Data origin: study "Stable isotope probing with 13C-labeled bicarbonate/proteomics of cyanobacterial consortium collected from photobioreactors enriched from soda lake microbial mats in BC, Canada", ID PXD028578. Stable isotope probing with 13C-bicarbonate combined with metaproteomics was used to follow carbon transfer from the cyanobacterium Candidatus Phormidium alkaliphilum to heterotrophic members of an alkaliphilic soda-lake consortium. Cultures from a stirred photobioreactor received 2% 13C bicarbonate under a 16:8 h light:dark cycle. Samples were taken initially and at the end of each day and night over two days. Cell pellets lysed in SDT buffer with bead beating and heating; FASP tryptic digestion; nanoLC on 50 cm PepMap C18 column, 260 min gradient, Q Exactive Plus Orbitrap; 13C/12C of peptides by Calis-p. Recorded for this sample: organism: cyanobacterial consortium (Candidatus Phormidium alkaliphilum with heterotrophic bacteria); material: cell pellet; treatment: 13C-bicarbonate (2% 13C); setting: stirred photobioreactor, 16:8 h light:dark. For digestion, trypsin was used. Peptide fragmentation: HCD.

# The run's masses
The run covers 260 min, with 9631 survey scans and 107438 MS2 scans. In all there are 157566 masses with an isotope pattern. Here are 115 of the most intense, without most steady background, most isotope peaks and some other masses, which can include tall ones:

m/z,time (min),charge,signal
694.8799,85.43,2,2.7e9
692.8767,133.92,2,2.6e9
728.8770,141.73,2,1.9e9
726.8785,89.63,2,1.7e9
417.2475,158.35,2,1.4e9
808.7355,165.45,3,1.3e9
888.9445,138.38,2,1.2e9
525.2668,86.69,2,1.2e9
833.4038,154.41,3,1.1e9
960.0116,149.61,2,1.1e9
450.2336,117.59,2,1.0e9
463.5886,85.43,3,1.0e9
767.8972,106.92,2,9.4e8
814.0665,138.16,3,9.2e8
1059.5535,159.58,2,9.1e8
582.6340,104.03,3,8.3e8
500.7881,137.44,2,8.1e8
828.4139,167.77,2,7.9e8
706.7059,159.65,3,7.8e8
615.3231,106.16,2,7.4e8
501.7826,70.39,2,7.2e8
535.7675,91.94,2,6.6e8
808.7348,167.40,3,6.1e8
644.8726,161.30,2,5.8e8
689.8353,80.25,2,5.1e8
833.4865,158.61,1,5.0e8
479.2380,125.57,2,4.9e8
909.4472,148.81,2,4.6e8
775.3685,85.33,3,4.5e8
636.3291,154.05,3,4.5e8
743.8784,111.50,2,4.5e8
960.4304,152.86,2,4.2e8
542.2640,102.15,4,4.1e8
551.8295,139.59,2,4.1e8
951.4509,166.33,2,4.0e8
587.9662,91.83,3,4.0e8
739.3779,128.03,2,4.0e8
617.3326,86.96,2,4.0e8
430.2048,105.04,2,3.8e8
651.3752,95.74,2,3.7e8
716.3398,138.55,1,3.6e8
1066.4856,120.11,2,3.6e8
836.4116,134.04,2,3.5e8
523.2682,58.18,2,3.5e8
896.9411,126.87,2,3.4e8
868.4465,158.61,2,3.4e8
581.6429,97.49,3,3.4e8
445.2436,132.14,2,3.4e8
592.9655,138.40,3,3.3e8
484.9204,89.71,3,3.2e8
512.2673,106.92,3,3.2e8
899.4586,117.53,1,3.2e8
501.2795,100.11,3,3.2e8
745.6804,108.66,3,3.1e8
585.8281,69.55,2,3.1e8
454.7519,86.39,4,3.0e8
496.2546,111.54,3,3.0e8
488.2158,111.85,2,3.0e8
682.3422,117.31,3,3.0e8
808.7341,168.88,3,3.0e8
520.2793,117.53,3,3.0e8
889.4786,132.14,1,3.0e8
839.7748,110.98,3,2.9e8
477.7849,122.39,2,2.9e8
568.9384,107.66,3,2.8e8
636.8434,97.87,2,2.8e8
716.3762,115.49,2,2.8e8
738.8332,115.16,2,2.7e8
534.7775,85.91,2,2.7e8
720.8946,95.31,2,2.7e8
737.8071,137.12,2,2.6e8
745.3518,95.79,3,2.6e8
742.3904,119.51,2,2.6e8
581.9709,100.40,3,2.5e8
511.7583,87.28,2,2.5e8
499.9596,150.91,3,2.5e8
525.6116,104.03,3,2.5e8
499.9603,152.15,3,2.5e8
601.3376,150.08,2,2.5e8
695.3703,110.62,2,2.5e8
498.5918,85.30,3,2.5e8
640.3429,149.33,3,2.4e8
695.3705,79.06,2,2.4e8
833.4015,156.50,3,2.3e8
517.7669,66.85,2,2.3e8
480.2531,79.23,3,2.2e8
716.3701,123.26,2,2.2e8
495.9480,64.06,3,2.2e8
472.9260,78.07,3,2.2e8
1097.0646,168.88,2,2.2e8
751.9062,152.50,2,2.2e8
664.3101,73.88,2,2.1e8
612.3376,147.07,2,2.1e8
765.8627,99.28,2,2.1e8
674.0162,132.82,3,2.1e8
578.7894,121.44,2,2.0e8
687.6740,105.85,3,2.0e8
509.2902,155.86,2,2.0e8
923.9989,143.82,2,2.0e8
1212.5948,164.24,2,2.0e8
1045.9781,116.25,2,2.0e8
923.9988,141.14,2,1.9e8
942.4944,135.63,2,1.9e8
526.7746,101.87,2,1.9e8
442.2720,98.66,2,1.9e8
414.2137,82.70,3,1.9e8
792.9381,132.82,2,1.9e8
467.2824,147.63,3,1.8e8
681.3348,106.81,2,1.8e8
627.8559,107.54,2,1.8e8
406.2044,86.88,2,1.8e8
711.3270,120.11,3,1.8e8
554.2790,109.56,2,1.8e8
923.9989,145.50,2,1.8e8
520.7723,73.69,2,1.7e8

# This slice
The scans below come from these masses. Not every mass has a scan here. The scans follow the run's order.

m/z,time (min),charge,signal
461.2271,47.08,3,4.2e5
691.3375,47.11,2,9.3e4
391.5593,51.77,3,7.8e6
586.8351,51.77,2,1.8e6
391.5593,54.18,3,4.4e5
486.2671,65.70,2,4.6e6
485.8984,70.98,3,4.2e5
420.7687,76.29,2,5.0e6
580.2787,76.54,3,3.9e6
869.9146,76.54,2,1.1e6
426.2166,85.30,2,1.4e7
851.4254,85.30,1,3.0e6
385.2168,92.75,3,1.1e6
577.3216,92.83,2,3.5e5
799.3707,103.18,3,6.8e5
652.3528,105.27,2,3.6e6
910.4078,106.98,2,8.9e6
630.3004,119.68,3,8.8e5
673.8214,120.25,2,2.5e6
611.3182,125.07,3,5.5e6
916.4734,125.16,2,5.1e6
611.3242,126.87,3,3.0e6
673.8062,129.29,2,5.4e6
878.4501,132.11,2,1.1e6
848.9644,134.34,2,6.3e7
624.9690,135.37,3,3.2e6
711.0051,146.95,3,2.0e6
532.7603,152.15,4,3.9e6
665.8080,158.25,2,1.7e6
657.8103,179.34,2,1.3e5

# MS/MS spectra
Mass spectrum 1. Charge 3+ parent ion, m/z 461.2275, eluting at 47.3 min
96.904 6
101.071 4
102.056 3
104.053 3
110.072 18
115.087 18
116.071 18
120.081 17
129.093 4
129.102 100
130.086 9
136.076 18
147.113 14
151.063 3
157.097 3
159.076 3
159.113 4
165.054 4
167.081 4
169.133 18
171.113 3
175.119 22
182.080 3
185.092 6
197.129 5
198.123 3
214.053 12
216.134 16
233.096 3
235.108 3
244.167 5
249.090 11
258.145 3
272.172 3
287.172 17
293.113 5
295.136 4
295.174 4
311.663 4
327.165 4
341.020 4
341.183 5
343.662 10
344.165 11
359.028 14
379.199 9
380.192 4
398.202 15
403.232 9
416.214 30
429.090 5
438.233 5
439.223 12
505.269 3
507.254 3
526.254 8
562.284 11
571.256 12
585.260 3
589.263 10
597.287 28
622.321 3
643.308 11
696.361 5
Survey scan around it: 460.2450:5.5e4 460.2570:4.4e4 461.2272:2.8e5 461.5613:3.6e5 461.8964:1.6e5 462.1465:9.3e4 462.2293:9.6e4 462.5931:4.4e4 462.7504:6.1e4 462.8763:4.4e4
Labelled peaks: 182.080 [y1+], 439.223 [y3+], 526.254 [y4+], 597.287 [y5+], 696.361 [y6+], 249.090 [b2+], 589.263 [b5+], 295.136 [b5++], 343.662 [b6++], 293.113 [y2-H2O+], 185.092 [b2-CH4SO+], 571.256 [b5-H2O+], 622.321 [b6-CH4SO+], 258.145 [internal VAS], 287.172 [internal ASK], 341.183 [internal KPD], 416.214 [internal ASKE], 438.233 [internal KPDP], 102.056 [immonium E], 104.053 [immonium M], 136.076 [immonium Y]
Ranking:
#1 TM(+15.99)KPDPVASKEY: confident

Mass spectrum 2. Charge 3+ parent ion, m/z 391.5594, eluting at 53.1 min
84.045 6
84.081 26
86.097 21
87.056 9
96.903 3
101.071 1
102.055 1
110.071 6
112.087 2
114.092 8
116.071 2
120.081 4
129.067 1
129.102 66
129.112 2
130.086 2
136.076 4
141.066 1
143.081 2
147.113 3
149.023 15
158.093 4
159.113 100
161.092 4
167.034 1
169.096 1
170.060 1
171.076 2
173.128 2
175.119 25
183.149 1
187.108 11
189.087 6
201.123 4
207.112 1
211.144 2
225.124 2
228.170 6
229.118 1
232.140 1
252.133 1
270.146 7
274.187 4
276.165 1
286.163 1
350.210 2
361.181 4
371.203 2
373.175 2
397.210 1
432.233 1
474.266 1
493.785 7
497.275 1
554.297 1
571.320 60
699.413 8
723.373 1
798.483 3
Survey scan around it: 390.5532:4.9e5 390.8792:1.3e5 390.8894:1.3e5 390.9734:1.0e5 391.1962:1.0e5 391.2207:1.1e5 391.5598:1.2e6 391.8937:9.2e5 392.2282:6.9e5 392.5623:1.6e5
Labelled peaks: 175.119 [y1+], 361.181 [y3+], 474.266 [y4+], 571.320 [y5+], 286.163 [y5++], 798.483 [y7+], 493.785 [y9++], 187.108 [b2+], 158.093 [y1-NH3+], 554.297 [y5-NH3+], 169.096 [b2-H2O+], 159.113 [a2+], 161.092 [internal ST-CO], 171.076 [internal ST-H2O], 173.128 [internal TV-CO], 183.149 [internal PL-CO], 189.087 [internal ST], 201.123 [internal TV], 211.144 [internal PL], 228.170 [internal VK], 397.210 [internal PLAD], 84.081 [immonium K-NH3], 86.097 [immonium L/I], 112.087 [immonium R-NH3], 129.112 [immonium R]
Ranking:
#1 SVSTVKPLADR: confident

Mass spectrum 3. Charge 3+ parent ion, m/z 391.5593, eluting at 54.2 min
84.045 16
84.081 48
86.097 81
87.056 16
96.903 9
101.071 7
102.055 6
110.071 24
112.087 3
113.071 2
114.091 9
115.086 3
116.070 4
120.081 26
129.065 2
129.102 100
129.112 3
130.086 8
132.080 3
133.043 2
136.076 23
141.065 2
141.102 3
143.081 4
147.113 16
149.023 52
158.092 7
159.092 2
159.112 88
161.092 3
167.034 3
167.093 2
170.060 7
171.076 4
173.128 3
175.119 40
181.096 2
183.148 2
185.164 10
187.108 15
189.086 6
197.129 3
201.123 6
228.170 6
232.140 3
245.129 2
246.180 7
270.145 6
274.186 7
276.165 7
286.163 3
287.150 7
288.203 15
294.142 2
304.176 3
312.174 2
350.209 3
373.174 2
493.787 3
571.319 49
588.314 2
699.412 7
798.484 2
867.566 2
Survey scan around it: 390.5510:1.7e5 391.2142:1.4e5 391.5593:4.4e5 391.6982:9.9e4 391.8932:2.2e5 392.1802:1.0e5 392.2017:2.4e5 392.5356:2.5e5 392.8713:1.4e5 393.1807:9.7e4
The same precursor as scan 2. Recurring here: scan 2's b2+, y1+, y5+, y5++, y7+ and y9++.
Labelled peaks: 175.119 [y1+], 181.096 [y3++], 571.319 [y5+], 286.163 [y5++], 798.484 [y7+], 493.787 [y9++], 187.108 [b2+], 699.412 [b7+], 350.209 [b7++], 158.092 [y1-NH3+], 159.112 [a2+], 84.081 [immonium K-NH3], 86.097 [immonium L/I], 112.087 [immonium R-NH3], 129.112 [immonium R]
Ranking:
#1 SVSTVKPLADR: probable

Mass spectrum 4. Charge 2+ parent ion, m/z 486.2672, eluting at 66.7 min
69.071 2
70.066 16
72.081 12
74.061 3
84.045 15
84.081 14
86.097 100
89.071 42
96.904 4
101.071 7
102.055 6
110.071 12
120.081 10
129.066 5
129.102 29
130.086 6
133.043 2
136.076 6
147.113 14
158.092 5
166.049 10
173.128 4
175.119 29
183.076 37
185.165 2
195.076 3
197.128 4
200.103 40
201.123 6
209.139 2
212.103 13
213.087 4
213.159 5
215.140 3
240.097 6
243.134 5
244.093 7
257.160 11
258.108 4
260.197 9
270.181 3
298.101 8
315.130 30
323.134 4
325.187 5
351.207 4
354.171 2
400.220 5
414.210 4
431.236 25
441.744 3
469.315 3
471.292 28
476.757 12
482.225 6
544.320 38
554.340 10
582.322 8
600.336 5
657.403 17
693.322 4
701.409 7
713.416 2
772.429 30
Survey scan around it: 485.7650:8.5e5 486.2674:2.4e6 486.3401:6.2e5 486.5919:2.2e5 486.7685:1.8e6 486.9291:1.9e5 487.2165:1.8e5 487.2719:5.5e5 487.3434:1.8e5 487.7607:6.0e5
Labelled peaks: 147.113 [y1+], 260.197 [y2+], 471.292 [y4+], 600.336 [y5+], 713.416 [y6+], 258.108 [b2+], 129.102 [y1-H2O+], 130.086 [y1-NH3+], 582.322 [y5-H2O+], 240.097 [b2-H2O+], 482.225 [b4-H2O+], 693.322 [b6-H2O+], 101.071 [a1+], 476.757 [prec-H2O++], 325.187 [internal PNL], 70.066 [immonium P], 84.045 [immonium E-H2O], 84.081 [immonium K-NH3], 86.097 [immonium L/I], 102.055 [immonium E]
Ranking:
#1 QEIEPNLK picked at isotope +1: confident

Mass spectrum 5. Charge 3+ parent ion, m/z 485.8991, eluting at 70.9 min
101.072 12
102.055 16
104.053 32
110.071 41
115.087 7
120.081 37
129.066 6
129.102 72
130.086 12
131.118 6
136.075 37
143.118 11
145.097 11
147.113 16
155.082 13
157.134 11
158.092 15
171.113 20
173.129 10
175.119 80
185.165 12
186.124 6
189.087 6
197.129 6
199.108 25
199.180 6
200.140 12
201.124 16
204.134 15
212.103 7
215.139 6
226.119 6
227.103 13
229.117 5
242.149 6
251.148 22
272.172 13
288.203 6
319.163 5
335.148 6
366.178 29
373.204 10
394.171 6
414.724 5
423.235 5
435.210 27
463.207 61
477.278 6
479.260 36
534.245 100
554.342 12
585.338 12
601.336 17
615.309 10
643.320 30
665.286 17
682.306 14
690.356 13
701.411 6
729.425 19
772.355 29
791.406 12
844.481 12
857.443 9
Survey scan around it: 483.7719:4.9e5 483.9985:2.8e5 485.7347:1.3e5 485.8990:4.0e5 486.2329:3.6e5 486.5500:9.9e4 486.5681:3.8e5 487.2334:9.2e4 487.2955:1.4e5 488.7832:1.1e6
Labelled peaks: 175.119 [y1+], 335.148 [y2+], 463.207 [y4+], 534.245 [y5+], 665.286 [y6+], 251.148 [b2+], 366.178 [b3+], 479.260 [b4+], 690.356 [b6+], 791.406 [b7+], 158.092 [y1-NH3+], 104.053 [immonium M], 110.071 [immonium H]
Ranking:
#1 LHDIPNTMAGAC(+57.02)R: confident

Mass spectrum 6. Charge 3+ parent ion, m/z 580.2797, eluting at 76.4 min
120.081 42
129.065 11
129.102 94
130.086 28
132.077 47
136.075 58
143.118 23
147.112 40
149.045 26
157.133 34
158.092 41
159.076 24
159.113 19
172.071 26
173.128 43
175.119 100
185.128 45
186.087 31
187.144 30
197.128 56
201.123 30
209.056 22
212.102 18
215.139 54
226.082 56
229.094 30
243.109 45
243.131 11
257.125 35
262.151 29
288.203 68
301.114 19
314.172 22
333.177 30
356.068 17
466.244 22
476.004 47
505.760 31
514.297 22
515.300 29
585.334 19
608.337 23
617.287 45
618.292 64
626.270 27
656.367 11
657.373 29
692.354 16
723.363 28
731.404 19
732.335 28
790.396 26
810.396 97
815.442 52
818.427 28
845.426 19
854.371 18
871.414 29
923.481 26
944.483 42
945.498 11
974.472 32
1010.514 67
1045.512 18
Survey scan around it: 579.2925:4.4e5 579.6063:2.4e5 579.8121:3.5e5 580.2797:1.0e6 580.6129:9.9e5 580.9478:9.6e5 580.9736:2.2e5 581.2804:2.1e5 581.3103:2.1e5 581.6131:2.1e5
Labelled peaks: 147.112 [y1+], 333.177 [y3+], 608.337 [y5+], 723.363 [y6+], 810.396 [y7+], 923.481 [y8+], 1010.514 [y9+], 505.760 [y9++], 243.109 [b2+], 732.335 [b14++], 129.102 [y1-H2O+], 130.086 [y1-NH3+], 226.082 [b2-NH3+], 301.114 [internal NGE], 120.081 [immonium F]
Ranking:
#1 NQNGESVSLSDFKGEK: confident

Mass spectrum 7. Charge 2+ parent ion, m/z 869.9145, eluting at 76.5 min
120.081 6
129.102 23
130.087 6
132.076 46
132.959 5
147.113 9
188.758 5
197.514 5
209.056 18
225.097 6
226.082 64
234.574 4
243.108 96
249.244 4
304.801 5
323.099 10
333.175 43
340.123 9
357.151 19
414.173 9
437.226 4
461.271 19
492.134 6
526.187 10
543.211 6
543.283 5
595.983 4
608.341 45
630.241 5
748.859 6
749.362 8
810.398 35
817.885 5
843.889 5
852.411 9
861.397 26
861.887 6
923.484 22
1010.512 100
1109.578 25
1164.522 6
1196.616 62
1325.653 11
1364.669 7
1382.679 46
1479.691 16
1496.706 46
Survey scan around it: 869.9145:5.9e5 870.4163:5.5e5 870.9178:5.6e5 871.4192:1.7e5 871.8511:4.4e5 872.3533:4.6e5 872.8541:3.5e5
Same neutral mass as scan 6, at another charge and at about the same time. The peaks in common include that scan's b2+, y1+, y3+, y5+, y7+, y8+ and y9+.
Labelled peaks: 147.113 [y1+], 333.175 [y3+], 461.271 [y4+], 608.341 [y5+], 810.398 [y7+], 923.484 [y8+], 1010.512 [y9+], 1109.578 [y10+], 1196.616 [y11+], 1325.653 [y12+], 1382.679 [y13+], 1496.706 [y14+], 748.859 [y14++], 243.108 [b2+], 357.151 [b3+], 414.173 [b4+], 543.211 [b5+], 630.241 [b6+], 129.102 [y1-H2O+], 130.087 [y1-NH3+], 1364.669 [y13-H2O+], 1479.691 [y14-NH3+], 225.097 [b2-H2O+], 226.082 [b2-NH3+], 340.123 [b3-NH3+], 526.187 [b5-NH3+], 861.397 [prec-NH3++], 120.081 [immonium F], 749.362 [y14++ isotope]
Ranking:
#1 NQNGESVSLSDFKGEK: confident

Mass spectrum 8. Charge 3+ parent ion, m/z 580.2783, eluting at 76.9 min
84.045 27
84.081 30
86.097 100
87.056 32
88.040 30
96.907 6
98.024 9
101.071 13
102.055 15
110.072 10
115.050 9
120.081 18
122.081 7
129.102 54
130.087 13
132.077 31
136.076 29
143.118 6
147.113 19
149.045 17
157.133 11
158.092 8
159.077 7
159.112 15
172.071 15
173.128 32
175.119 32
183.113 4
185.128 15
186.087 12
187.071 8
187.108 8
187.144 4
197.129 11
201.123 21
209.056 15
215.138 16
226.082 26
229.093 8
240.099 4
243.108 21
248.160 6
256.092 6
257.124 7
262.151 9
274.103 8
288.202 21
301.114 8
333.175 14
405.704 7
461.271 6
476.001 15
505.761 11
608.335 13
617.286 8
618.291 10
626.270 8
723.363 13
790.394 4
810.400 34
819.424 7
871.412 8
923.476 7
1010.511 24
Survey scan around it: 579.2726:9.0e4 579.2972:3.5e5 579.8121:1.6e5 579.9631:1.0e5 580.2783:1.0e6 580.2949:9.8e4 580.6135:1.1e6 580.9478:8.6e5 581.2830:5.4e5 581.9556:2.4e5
Same neutral mass as scan 7, at another charge and at about the same time. The peaks in common include that scan's b2+, y1+, y3+, y4+, y5+, y7+, y8+ and y9+.
Labelled peaks: 147.113 [y1+], 333.175 [y3+], 461.271 [y4+], 608.335 [y5+], 723.363 [y6+], 810.400 [y7+], 405.704 [y7++], 923.476 [y8+], 1010.511 [y9+], 505.761 [y9++], 243.108 [b2+], 129.102 [y1-H2O+], 130.087 [y1-NH3+], 226.082 [b2-NH3+], 87.056 [a1+], 256.092 [internal GES-H2O], 274.103 [internal GES], 301.114 [internal NGE], 84.045 [immonium E-H2O], 84.081 [immonium K-NH3], 86.097 [immonium L/I], 88.040 [immonium D], 101.071 [immonium Q], 102.055 [immonium E], 120.081 [immonium F]
Ranking:
#1 NQNGESVSLSDFKGEK: confident

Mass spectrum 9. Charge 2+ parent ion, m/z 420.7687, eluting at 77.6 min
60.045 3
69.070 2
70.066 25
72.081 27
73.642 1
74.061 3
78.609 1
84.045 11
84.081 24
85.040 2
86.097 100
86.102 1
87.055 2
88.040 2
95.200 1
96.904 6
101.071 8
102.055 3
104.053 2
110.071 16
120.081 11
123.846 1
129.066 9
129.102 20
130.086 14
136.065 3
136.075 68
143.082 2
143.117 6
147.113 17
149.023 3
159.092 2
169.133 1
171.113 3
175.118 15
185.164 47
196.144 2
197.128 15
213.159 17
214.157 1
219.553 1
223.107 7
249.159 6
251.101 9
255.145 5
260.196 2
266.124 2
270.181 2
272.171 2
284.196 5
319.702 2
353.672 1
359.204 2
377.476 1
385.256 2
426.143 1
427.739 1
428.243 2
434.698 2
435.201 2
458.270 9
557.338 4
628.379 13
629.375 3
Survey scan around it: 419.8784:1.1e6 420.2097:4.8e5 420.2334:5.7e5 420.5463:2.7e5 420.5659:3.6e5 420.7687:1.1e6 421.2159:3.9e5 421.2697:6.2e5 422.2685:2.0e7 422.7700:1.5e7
Labelled peaks: 175.118 [y1+], 272.171 [y2+], 359.204 [y3+], 458.270 [y4+], 557.338 [y5+], 628.379 [y6+], 213.159 [b2+], 284.196 [b3+], 255.145 [y2-NH3+], 185.164 [a2+], 143.117 [internal VA-CO], 171.113 [internal VA], 270.181 [internal VAV], 60.045 [immonium S], 70.066 [immonium P], 72.081 [immonium V], 86.097 [immonium L/I]
Ranking:
#1 IVAVVSPR: confident

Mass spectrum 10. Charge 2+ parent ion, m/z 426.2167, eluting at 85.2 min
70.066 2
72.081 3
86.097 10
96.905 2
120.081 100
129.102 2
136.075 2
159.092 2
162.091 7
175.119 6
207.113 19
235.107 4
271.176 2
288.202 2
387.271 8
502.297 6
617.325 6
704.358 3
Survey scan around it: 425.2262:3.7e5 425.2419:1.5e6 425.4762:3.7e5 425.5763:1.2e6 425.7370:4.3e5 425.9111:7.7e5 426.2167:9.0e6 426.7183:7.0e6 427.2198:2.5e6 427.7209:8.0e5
Labelled peaks: 175.119 [y1+], 288.202 [y2+], 387.271 [y3+], 502.297 [y4+], 617.325 [y5+], 704.358 [y6+], 235.107 [b2+], 271.176 [y2-NH3+], 207.113 [a2+], 72.081 [immonium V], 86.097 [immonium L/I], 120.081 [immonium F]
Ranking:
#1 FSDDVLR: confident

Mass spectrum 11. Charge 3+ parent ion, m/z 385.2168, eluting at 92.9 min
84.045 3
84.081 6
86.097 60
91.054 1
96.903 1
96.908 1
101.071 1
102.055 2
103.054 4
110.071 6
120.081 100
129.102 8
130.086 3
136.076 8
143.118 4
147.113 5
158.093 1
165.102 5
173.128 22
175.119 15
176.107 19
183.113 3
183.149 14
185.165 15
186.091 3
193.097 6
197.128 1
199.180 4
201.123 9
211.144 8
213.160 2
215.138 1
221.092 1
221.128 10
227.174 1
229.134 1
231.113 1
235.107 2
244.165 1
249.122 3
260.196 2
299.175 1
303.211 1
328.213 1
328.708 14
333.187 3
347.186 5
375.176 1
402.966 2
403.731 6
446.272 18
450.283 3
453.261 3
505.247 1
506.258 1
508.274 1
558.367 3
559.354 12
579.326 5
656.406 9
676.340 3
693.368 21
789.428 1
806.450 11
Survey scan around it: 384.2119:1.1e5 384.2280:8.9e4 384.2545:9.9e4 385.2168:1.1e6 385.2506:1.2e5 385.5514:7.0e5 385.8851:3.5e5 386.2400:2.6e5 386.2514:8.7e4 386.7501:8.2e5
Labelled peaks: 175.119 [y1+], 303.211 [y2+], 450.283 [y3+], 579.326 [y4+], 693.368 [y5+], 347.186 [y5++], 806.450 [y6+], 403.731 [y6++], 453.261 [y7++], 249.122 [b2+], 158.093 [y1-NH3+], 676.340 [y5-NH3+], 789.428 [y6-NH3+], 231.113 [b2-H2O+], 221.128 [a2+], 173.128 [internal TV-CO], 183.113 [internal TV-H2O], 185.165 [internal VI-CO], 201.123 [internal TV], 213.160 [internal VI], 84.045 [immonium E-H2O], 84.081 [immonium K-NH3], 86.097 [immonium L/I], 102.055 [immonium E], 120.081 [immonium F]
Ranking:
#1 FTVINEFKR: confident

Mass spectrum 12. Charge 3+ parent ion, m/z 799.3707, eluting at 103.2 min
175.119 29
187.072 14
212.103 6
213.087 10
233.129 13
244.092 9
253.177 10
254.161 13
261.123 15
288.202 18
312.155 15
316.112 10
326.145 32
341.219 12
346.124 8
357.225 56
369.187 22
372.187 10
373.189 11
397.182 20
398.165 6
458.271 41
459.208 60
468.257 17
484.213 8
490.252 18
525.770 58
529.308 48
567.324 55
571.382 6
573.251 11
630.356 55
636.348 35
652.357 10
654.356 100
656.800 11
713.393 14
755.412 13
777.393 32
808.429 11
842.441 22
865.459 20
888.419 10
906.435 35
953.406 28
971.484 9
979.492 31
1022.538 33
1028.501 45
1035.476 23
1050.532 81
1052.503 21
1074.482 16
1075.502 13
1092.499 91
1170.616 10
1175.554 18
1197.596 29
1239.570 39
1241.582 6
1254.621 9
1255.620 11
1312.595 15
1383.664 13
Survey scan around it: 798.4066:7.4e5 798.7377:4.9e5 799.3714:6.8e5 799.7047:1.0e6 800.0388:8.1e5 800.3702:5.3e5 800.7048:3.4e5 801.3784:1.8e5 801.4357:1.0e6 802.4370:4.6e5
Labelled peaks: 175.119 [y1+], 288.202 [y2+], 254.161 [b2+], 369.187 [b3+], 468.257 [b4+], 567.324 [b5+], 654.356 [b6+], 808.429 [b8+], 865.459 [b9+], 979.492 [b10+], 490.252 [b10++], 1050.532 [b11+], 525.770 [b11++], 636.348 [b6-H2O+], 1022.538 [a11+], 212.103 [internal PGG], 312.155 [internal PDV], 316.112 [internal GEE], 326.145 [internal PGGN], 397.182 [internal PGGNA]
Ranking:
#1 RPDVVSPGGNAYGEEM(+15.99)TATC(+57.02)LR: confident

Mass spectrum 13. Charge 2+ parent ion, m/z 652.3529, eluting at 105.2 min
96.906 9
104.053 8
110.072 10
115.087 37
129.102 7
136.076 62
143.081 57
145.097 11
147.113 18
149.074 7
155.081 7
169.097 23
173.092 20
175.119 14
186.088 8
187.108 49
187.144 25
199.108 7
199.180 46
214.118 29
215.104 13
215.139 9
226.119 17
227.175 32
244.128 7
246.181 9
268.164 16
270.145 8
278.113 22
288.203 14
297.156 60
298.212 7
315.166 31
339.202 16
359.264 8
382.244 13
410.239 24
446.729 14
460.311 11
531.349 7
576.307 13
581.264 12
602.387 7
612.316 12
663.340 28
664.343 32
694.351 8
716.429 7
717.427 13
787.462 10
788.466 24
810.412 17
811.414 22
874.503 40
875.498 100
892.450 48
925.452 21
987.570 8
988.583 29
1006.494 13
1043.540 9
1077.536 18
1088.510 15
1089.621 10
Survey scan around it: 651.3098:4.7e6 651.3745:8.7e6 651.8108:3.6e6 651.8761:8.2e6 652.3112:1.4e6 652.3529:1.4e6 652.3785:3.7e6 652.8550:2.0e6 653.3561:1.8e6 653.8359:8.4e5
Labelled peaks: 175.119 [y1+], 581.264 [y4+], 694.351 [y5+], 892.450 [y7+], 446.729 [y7++], 1006.494 [y8+], 1077.536 [y9+], 227.175 [b2+], 298.212 [b3+], 199.180 [a2+], 136.076 [immonium Y]
Ranking:
#1 LLANPTIENYR: confident
Likely co-fragmented peptide: AAATISANAATIVK, charge 2, m/z 651.37; its peaks: 143.081 [b2+], 147.113 [y1+], 214.118 [b3+], 246.181 [y2+], 315.166 [b4+], 359.264 [y3+], 460.311 [y4+], 531.349 [y5+], 602.387 [y6+], 716.429 [y7+], 787.462 [y8+], 874.503 [y9+]

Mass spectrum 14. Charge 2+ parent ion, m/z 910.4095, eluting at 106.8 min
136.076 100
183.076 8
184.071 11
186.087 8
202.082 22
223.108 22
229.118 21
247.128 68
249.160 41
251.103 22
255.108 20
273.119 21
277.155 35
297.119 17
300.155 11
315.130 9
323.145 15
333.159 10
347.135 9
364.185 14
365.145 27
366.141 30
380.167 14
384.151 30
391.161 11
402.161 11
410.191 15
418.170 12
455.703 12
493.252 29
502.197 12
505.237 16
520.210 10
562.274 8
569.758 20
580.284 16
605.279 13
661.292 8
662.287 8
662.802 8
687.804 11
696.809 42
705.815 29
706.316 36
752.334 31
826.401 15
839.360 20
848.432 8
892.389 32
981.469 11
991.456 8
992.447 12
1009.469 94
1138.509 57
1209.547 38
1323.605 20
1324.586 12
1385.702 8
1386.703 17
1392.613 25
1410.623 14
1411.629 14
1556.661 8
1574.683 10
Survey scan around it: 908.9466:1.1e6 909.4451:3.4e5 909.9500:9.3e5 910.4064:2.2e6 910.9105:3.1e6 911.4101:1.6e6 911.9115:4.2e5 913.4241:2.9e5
Labelled peaks: nothing assigned
Ranking: no peptide assigned

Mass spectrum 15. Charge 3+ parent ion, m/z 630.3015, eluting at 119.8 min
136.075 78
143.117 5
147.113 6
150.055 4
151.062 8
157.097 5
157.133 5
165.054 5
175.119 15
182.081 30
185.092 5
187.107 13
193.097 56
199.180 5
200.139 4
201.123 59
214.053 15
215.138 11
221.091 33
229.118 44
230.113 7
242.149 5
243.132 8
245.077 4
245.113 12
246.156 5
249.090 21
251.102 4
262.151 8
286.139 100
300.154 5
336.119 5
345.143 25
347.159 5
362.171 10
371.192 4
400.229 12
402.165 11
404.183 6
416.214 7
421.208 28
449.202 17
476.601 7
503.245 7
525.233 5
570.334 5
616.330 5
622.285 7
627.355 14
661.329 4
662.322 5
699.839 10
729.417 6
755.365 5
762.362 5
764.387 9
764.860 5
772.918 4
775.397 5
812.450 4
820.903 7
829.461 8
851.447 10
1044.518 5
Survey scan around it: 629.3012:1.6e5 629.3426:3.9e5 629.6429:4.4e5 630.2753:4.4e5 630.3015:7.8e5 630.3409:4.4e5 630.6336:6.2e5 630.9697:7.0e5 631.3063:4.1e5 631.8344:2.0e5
Labelled peaks: 175.119 [y1+], 400.229 [y4+], 570.334 [y6+], 627.355 [y7+], 851.447 [y9+], 699.839 [y14++], 820.903 [y16++], 249.090 [b2+], 362.171 [b3+], 662.322 [y13-H2O++], 185.092 [b2-CH4SO+]
Ranking:
#1 TM(+15.99)IEGFDDISHGGLPAGR: probable

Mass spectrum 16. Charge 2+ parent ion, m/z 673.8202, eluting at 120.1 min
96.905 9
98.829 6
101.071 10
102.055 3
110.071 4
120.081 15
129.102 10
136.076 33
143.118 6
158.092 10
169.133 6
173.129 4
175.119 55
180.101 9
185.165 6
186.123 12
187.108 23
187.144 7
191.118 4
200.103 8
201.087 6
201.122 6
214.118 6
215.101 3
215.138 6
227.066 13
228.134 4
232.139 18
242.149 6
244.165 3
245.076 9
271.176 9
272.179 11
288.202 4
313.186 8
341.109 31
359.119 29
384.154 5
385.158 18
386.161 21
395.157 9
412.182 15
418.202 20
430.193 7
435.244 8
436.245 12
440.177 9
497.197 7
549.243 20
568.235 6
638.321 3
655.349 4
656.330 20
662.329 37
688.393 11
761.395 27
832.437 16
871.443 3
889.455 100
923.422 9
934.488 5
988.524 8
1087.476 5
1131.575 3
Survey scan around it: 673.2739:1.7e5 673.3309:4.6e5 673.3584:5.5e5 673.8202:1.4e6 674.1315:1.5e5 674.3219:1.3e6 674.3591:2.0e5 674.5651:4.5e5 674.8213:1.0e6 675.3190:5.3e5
Labelled peaks: 175.119 [y1+], 232.139 [y2+], 418.202 [y4+], 549.243 [y5+], 662.329 [y6+], 761.395 [y7+], 832.437 [y8+], 889.455 [y9+], 988.524 [y10+], 245.076 [b2+], 359.119 [b3+], 158.092 [y1-NH3+], 871.443 [y9-H2O+], 227.066 [b2-H2O+], 341.109 [b3-H2O+], 440.177 [b4-H2O+], 497.197 [b5-H2O+], 568.235 [b6-H2O+], 102.055 [a1+], 186.123 [internal NV-CO], 214.118 [internal NV], 228.134 [internal VGA]
Ranking:
#1 EDNVGAVLMGEGR: confident

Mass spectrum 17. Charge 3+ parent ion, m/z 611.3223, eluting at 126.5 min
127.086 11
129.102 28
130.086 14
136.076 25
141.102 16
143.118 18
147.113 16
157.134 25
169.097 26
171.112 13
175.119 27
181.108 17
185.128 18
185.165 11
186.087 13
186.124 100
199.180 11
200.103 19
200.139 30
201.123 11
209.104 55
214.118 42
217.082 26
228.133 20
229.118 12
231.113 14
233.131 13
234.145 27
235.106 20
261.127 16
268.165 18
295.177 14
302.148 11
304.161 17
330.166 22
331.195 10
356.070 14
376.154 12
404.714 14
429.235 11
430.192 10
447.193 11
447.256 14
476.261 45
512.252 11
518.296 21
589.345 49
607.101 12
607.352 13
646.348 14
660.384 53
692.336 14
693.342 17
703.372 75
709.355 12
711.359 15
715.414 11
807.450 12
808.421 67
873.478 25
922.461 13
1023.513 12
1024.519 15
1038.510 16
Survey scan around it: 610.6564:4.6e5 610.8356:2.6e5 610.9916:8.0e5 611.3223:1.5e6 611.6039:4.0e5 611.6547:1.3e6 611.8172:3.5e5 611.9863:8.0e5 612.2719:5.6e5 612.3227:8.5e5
Labelled peaks: 147.113 [y1+], 234.145 [y2+], 447.256 [y4+], 518.296 [y5+], 646.348 [y6+], 703.372 [y7+], 873.478 [y9+], 214.118 [b2+], 430.192 [b4+], 129.102 [y1-H2O+], 130.086 [y1-NH3+], 186.124 [a2+], 228.133 [internal GLG], 330.166 [internal SEI], 429.235 [internal VSEI]
Ranking:
#1 NVSEIVESTGLGQANVSK: probable
Likely co-fragmented peptide: HAPAVLAFTNPSLNSYK, charge 3, m/z 610.66; its peaks: 209.104 [b2+], 476.261 [b5+], 589.345 [b6+], 660.384 [b7+], 807.450 [b8+], 808.421 [y7+], 922.461 [y8+], 1023.513 [y9+]

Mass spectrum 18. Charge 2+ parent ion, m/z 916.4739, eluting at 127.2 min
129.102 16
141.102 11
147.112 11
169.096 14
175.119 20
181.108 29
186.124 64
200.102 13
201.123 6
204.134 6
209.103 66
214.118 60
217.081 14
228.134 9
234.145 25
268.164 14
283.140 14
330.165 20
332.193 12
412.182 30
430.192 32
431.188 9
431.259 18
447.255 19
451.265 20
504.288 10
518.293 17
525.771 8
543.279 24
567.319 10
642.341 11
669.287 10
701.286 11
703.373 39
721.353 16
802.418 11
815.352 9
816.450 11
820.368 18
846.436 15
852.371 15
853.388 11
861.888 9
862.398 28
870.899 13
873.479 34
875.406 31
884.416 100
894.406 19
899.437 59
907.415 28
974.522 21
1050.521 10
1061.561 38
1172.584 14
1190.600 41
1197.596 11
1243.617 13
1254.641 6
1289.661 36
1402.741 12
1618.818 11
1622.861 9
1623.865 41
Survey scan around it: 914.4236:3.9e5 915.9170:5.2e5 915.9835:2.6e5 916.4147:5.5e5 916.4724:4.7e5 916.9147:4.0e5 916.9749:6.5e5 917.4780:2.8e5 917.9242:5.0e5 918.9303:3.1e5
The same neutral mass as scan 17, in a different charge state. Shared peaks include scan 17's b2+, b4+, y1+, y2+, y4+, y5+, y7+ and y9+.
Labelled peaks: 147.112 [y1+], 234.145 [y2+], 447.255 [y4+], 518.293 [y5+], 703.373 [y7+], 816.450 [y8+], 873.479 [y9+], 974.522 [y10+], 1061.561 [y11+], 1190.600 [y12+], 1289.661 [y13+], 1402.741 [y14+], 1618.818 [y16+], 214.118 [b2+], 430.192 [b4+], 543.279 [b5+], 642.341 [b6+], 129.102 [y1-H2O+], 1172.584 [y12-H2O+], 283.140 [b3-H2O+], 412.182 [b4-H2O+], 186.124 [a2+], 200.102 [internal QA], 217.081 [internal SE], 228.134 [internal GLG], 330.165 [internal SEI]
Ranking:
#1 NVSEIVESTGLGQANVSK: confident

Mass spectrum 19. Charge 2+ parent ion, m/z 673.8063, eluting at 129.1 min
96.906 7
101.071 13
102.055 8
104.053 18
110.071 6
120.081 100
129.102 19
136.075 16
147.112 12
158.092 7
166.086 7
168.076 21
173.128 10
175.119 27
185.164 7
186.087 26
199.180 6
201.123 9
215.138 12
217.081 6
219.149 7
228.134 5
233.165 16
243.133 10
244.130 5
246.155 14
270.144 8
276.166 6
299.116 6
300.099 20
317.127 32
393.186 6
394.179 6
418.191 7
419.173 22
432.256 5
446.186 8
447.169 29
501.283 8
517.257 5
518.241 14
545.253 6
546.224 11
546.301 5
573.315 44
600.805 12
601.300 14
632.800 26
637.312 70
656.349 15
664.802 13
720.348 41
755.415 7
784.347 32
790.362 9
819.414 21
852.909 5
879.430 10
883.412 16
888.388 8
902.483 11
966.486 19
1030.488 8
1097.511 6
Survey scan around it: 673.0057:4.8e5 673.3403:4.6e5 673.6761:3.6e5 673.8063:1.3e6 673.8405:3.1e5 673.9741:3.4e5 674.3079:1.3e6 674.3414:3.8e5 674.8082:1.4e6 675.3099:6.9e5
Labelled peaks: 175.119 [y1+], 246.155 [y2+], 393.186 [y3+], 637.312 [y5+], 784.347 [y6+], 883.412 [y7+], 1030.488 [y8+], 186.087 [b2+], 317.127 [b3+], 573.315 [y5-CH4SO+], 720.348 [y6-CH4SO+], 819.414 [y7-CH4SO+], 966.486 [y8-CH4SO+], 168.076 [b2-H2O+], 299.116 [b3-H2O+], 300.099 [b3-NH3+], 446.186 [b4-H2O+], 447.169 [b4-NH3+], 545.253 [b5-H2O+], 101.071 [a1+], 158.092 [a2+], 664.802 [prec-H2O++], 394.179 [internal FVM(+15.99)], 104.053 [immonium M], 120.081 [immonium F]
Ranking:
#1 QGMFVM(+15.99)PFM(+15.99)AR: confident

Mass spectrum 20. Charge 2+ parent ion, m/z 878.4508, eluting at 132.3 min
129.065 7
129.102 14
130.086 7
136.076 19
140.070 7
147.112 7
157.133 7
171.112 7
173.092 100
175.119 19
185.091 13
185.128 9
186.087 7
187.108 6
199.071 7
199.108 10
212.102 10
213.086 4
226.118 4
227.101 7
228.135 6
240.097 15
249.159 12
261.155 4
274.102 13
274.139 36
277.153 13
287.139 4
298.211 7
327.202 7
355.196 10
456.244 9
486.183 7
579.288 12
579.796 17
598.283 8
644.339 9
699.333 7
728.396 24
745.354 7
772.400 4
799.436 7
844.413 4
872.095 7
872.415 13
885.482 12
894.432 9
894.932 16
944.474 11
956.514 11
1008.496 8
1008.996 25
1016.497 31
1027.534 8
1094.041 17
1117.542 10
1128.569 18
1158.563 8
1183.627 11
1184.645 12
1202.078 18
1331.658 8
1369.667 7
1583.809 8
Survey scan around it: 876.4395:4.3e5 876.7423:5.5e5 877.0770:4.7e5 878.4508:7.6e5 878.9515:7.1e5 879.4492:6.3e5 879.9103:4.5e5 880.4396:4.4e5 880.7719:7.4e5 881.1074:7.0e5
Labelled peaks: 173.092 [y2+], 274.139 [y3+], 644.339 [b6+], 772.400 [b7+], 885.482 [b8+], 956.514 [b9+], 1128.569 [b11+], 1369.667 [b14+], 1583.809 [b16+], 355.196 [internal PSGI], 456.244 [internal PSGIT]
Ranking:
#1 MKEAALQIAGDPSGITPG: probable

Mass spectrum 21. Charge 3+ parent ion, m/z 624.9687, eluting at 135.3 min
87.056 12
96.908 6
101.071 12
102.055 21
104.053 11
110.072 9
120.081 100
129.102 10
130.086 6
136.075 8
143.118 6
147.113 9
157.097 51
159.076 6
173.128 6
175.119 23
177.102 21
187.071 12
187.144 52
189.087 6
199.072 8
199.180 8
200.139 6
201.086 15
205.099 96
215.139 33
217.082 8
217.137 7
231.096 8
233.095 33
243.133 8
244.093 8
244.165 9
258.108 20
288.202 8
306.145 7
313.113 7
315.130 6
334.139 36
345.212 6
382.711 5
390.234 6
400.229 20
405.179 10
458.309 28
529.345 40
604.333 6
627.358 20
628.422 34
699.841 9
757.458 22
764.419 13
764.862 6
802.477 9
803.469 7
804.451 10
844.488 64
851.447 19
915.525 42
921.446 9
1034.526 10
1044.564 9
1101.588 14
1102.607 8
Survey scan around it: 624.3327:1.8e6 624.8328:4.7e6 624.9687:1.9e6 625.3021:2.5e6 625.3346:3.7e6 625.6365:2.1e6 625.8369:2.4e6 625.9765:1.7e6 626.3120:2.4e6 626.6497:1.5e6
Compared with scan 15, this peptide measures about 16.00 Da lighter. Recurring here: scan 15's y1+, y4+, y7+, y9+ and y14++. Moved by the same mass: scan 15's b2+ to 233.095.
Labelled peaks: 175.119 [y1+], 400.229 [y4+], 627.358 [y7+], 764.419 [y8+], 382.711 [y8++], 851.447 [y9+], 699.841 [y14++], 233.095 [b2+], 205.099 [a2+], 334.139 [internal EGF], 102.055 [immonium E], 104.053 [immonium M], 110.072 [immonium H], 120.081 [immonium F]
Ranking:
#1 TMIEGFDDISHGGLPAGR: probable

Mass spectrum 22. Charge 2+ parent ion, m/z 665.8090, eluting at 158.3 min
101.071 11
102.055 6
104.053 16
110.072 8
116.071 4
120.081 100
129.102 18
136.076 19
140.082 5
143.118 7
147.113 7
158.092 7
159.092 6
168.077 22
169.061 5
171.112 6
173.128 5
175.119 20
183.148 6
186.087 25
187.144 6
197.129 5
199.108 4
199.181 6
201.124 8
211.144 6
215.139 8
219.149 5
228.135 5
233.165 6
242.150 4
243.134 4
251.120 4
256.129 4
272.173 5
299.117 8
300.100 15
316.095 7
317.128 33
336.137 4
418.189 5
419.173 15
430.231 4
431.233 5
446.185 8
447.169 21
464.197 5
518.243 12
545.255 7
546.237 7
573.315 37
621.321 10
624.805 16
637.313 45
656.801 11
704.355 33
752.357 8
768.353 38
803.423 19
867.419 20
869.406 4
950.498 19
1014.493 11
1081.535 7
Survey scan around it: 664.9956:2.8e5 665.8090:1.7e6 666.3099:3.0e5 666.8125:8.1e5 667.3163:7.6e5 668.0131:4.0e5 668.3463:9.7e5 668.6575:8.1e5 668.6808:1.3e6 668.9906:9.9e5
Against scan 19, this peptide measures about 15.99 Da lighter. Shared peaks include scan 19's b2+, b3+, y1+ and y5+. Shifted by that mass: scan 19's y6+ to 768.353, y7+ to 867.419, y8+ to 1014.493.
Labelled peaks: 175.119 [y1+], 637.313 [y5+], 768.353 [y6+], 867.419 [y7+], 1014.493 [y8+], 186.087 [b2+], 317.128 [b3+], 464.197 [b4+], 573.315 [y5-CH4SO+], 704.355 [y6-CH4SO+], 803.423 [y7-CH4SO+], 950.498 [y8-CH4SO+], 1081.535 [y9-CH4SO+], 168.077 [b2-H2O+], 169.061 [b2-NH3+], 299.117 [b3-H2O+], 300.100 [b3-NH3+], 446.185 [b4-H2O+], 447.169 [b4-NH3+], 545.255 [b5-H2O+], 546.237 [b5-NH3+], 101.071 [a1+], 158.092 [a2+], 656.801 [prec-H2O++], 336.137 [internal GMF], 104.053 [immonium M], 120.081 [immonium F]
Ranking:
#1 QGMFVMPFM(+15.99)AR: confident

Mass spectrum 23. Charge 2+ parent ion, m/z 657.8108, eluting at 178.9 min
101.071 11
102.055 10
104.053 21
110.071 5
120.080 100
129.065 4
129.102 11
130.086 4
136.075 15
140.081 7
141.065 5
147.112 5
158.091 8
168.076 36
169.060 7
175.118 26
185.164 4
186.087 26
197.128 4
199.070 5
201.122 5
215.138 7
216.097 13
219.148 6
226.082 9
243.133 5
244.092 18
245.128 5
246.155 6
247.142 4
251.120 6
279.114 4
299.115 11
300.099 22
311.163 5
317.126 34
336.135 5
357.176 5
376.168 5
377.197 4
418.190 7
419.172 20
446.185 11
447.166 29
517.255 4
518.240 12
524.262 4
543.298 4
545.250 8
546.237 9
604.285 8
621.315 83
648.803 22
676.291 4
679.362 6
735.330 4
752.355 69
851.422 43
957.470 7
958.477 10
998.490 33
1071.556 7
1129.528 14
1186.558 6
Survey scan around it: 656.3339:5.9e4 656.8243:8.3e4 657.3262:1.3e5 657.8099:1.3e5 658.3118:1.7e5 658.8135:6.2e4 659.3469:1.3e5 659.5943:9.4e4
Compared with scan 22, the neutral mass is about 16.00 Da lighter. Shared peaks include that scan's b2+, b3+ and y1+. Moved by the same mass: that scan's y5+ to 621.315, y6+ to 752.355, y7+ to 851.422, y8+ to 998.490.
Labelled peaks: 175.118 [y1+], 246.155 [y2+], 377.197 [y3+], 524.262 [y4+], 621.315 [y5+], 311.163 [y5++], 752.355 [y6+], 851.422 [y7+], 998.490 [y8+], 1129.528 [y9+], 1186.558 [y10+], 186.087 [b2+], 317.126 [b3+], 604.285 [y5-NH3+], 735.330 [y6-NH3+], 168.076 [b2-H2O+], 169.060 [b2-NH3+], 299.115 [b3-H2O+], 300.099 [b3-NH3+], 446.185 [b4-H2O+], 447.166 [b4-NH3+], 545.250 [b5-H2O+], 546.237 [b5-NH3+], 676.291 [b6-H2O+], 101.071 [a1+], 158.091 [a2+], 648.803 [prec-H2O++], 219.148 [internal FV-CO], 245.128 [internal PF], 247.142 [internal FV], 251.120 [internal MF-CO], 279.114 [internal MF], 336.135 [internal GMF], 376.168 [internal MPF], 104.053 [immonium M], 120.080 [immonium F]
Ranking:
#1 QGMFVMPFMAR: confident

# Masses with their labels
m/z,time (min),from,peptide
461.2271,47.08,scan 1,TM(+15.99)KPDPVASKEY
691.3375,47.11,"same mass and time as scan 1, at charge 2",TM(+15.99)KPDPVASKEY
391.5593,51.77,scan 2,SVSTVKPLADR
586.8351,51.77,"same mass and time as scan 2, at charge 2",SVSTVKPLADR
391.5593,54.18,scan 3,SVSTVKPLADR
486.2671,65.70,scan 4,QEIEPNLK picked at isotope +1
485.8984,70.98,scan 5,LHDIPNTMAGAC(+57.02)R
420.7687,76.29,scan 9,IVAVVSPR
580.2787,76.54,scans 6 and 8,NQNGESVSLSDFKGEK
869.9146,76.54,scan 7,NQNGESVSLSDFKGEK
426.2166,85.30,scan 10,FSDDVLR
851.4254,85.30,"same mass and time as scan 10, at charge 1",FSDDVLR
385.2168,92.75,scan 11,FTVINEFKR
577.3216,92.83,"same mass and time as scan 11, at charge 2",FTVINEFKR
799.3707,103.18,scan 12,RPDVVSPGGNAYGEEM(+15.99)TATC(+57.02)LR
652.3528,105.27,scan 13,LLANPTIENYR
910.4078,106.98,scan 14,unknown
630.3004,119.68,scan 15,TM(+15.99)IEGFDDISHGGLPAGR
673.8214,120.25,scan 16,EDNVGAVLMGEGR
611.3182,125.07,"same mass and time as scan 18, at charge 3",NVSEIVESTGLGQANVSK
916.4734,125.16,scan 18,NVSEIVESTGLGQANVSK
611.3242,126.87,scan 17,NVSEIVESTGLGQANVSK
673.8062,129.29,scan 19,QGMFVM(+15.99)PFM(+15.99)AR
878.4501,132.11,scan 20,MKEAALQIAGDPSGITPG
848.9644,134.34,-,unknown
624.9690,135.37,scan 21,TMIEGFDDISHGGLPAGR
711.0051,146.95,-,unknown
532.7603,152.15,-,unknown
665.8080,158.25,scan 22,QGMFVMPFM(+15.99)AR
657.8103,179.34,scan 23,QGMFVMPFMAR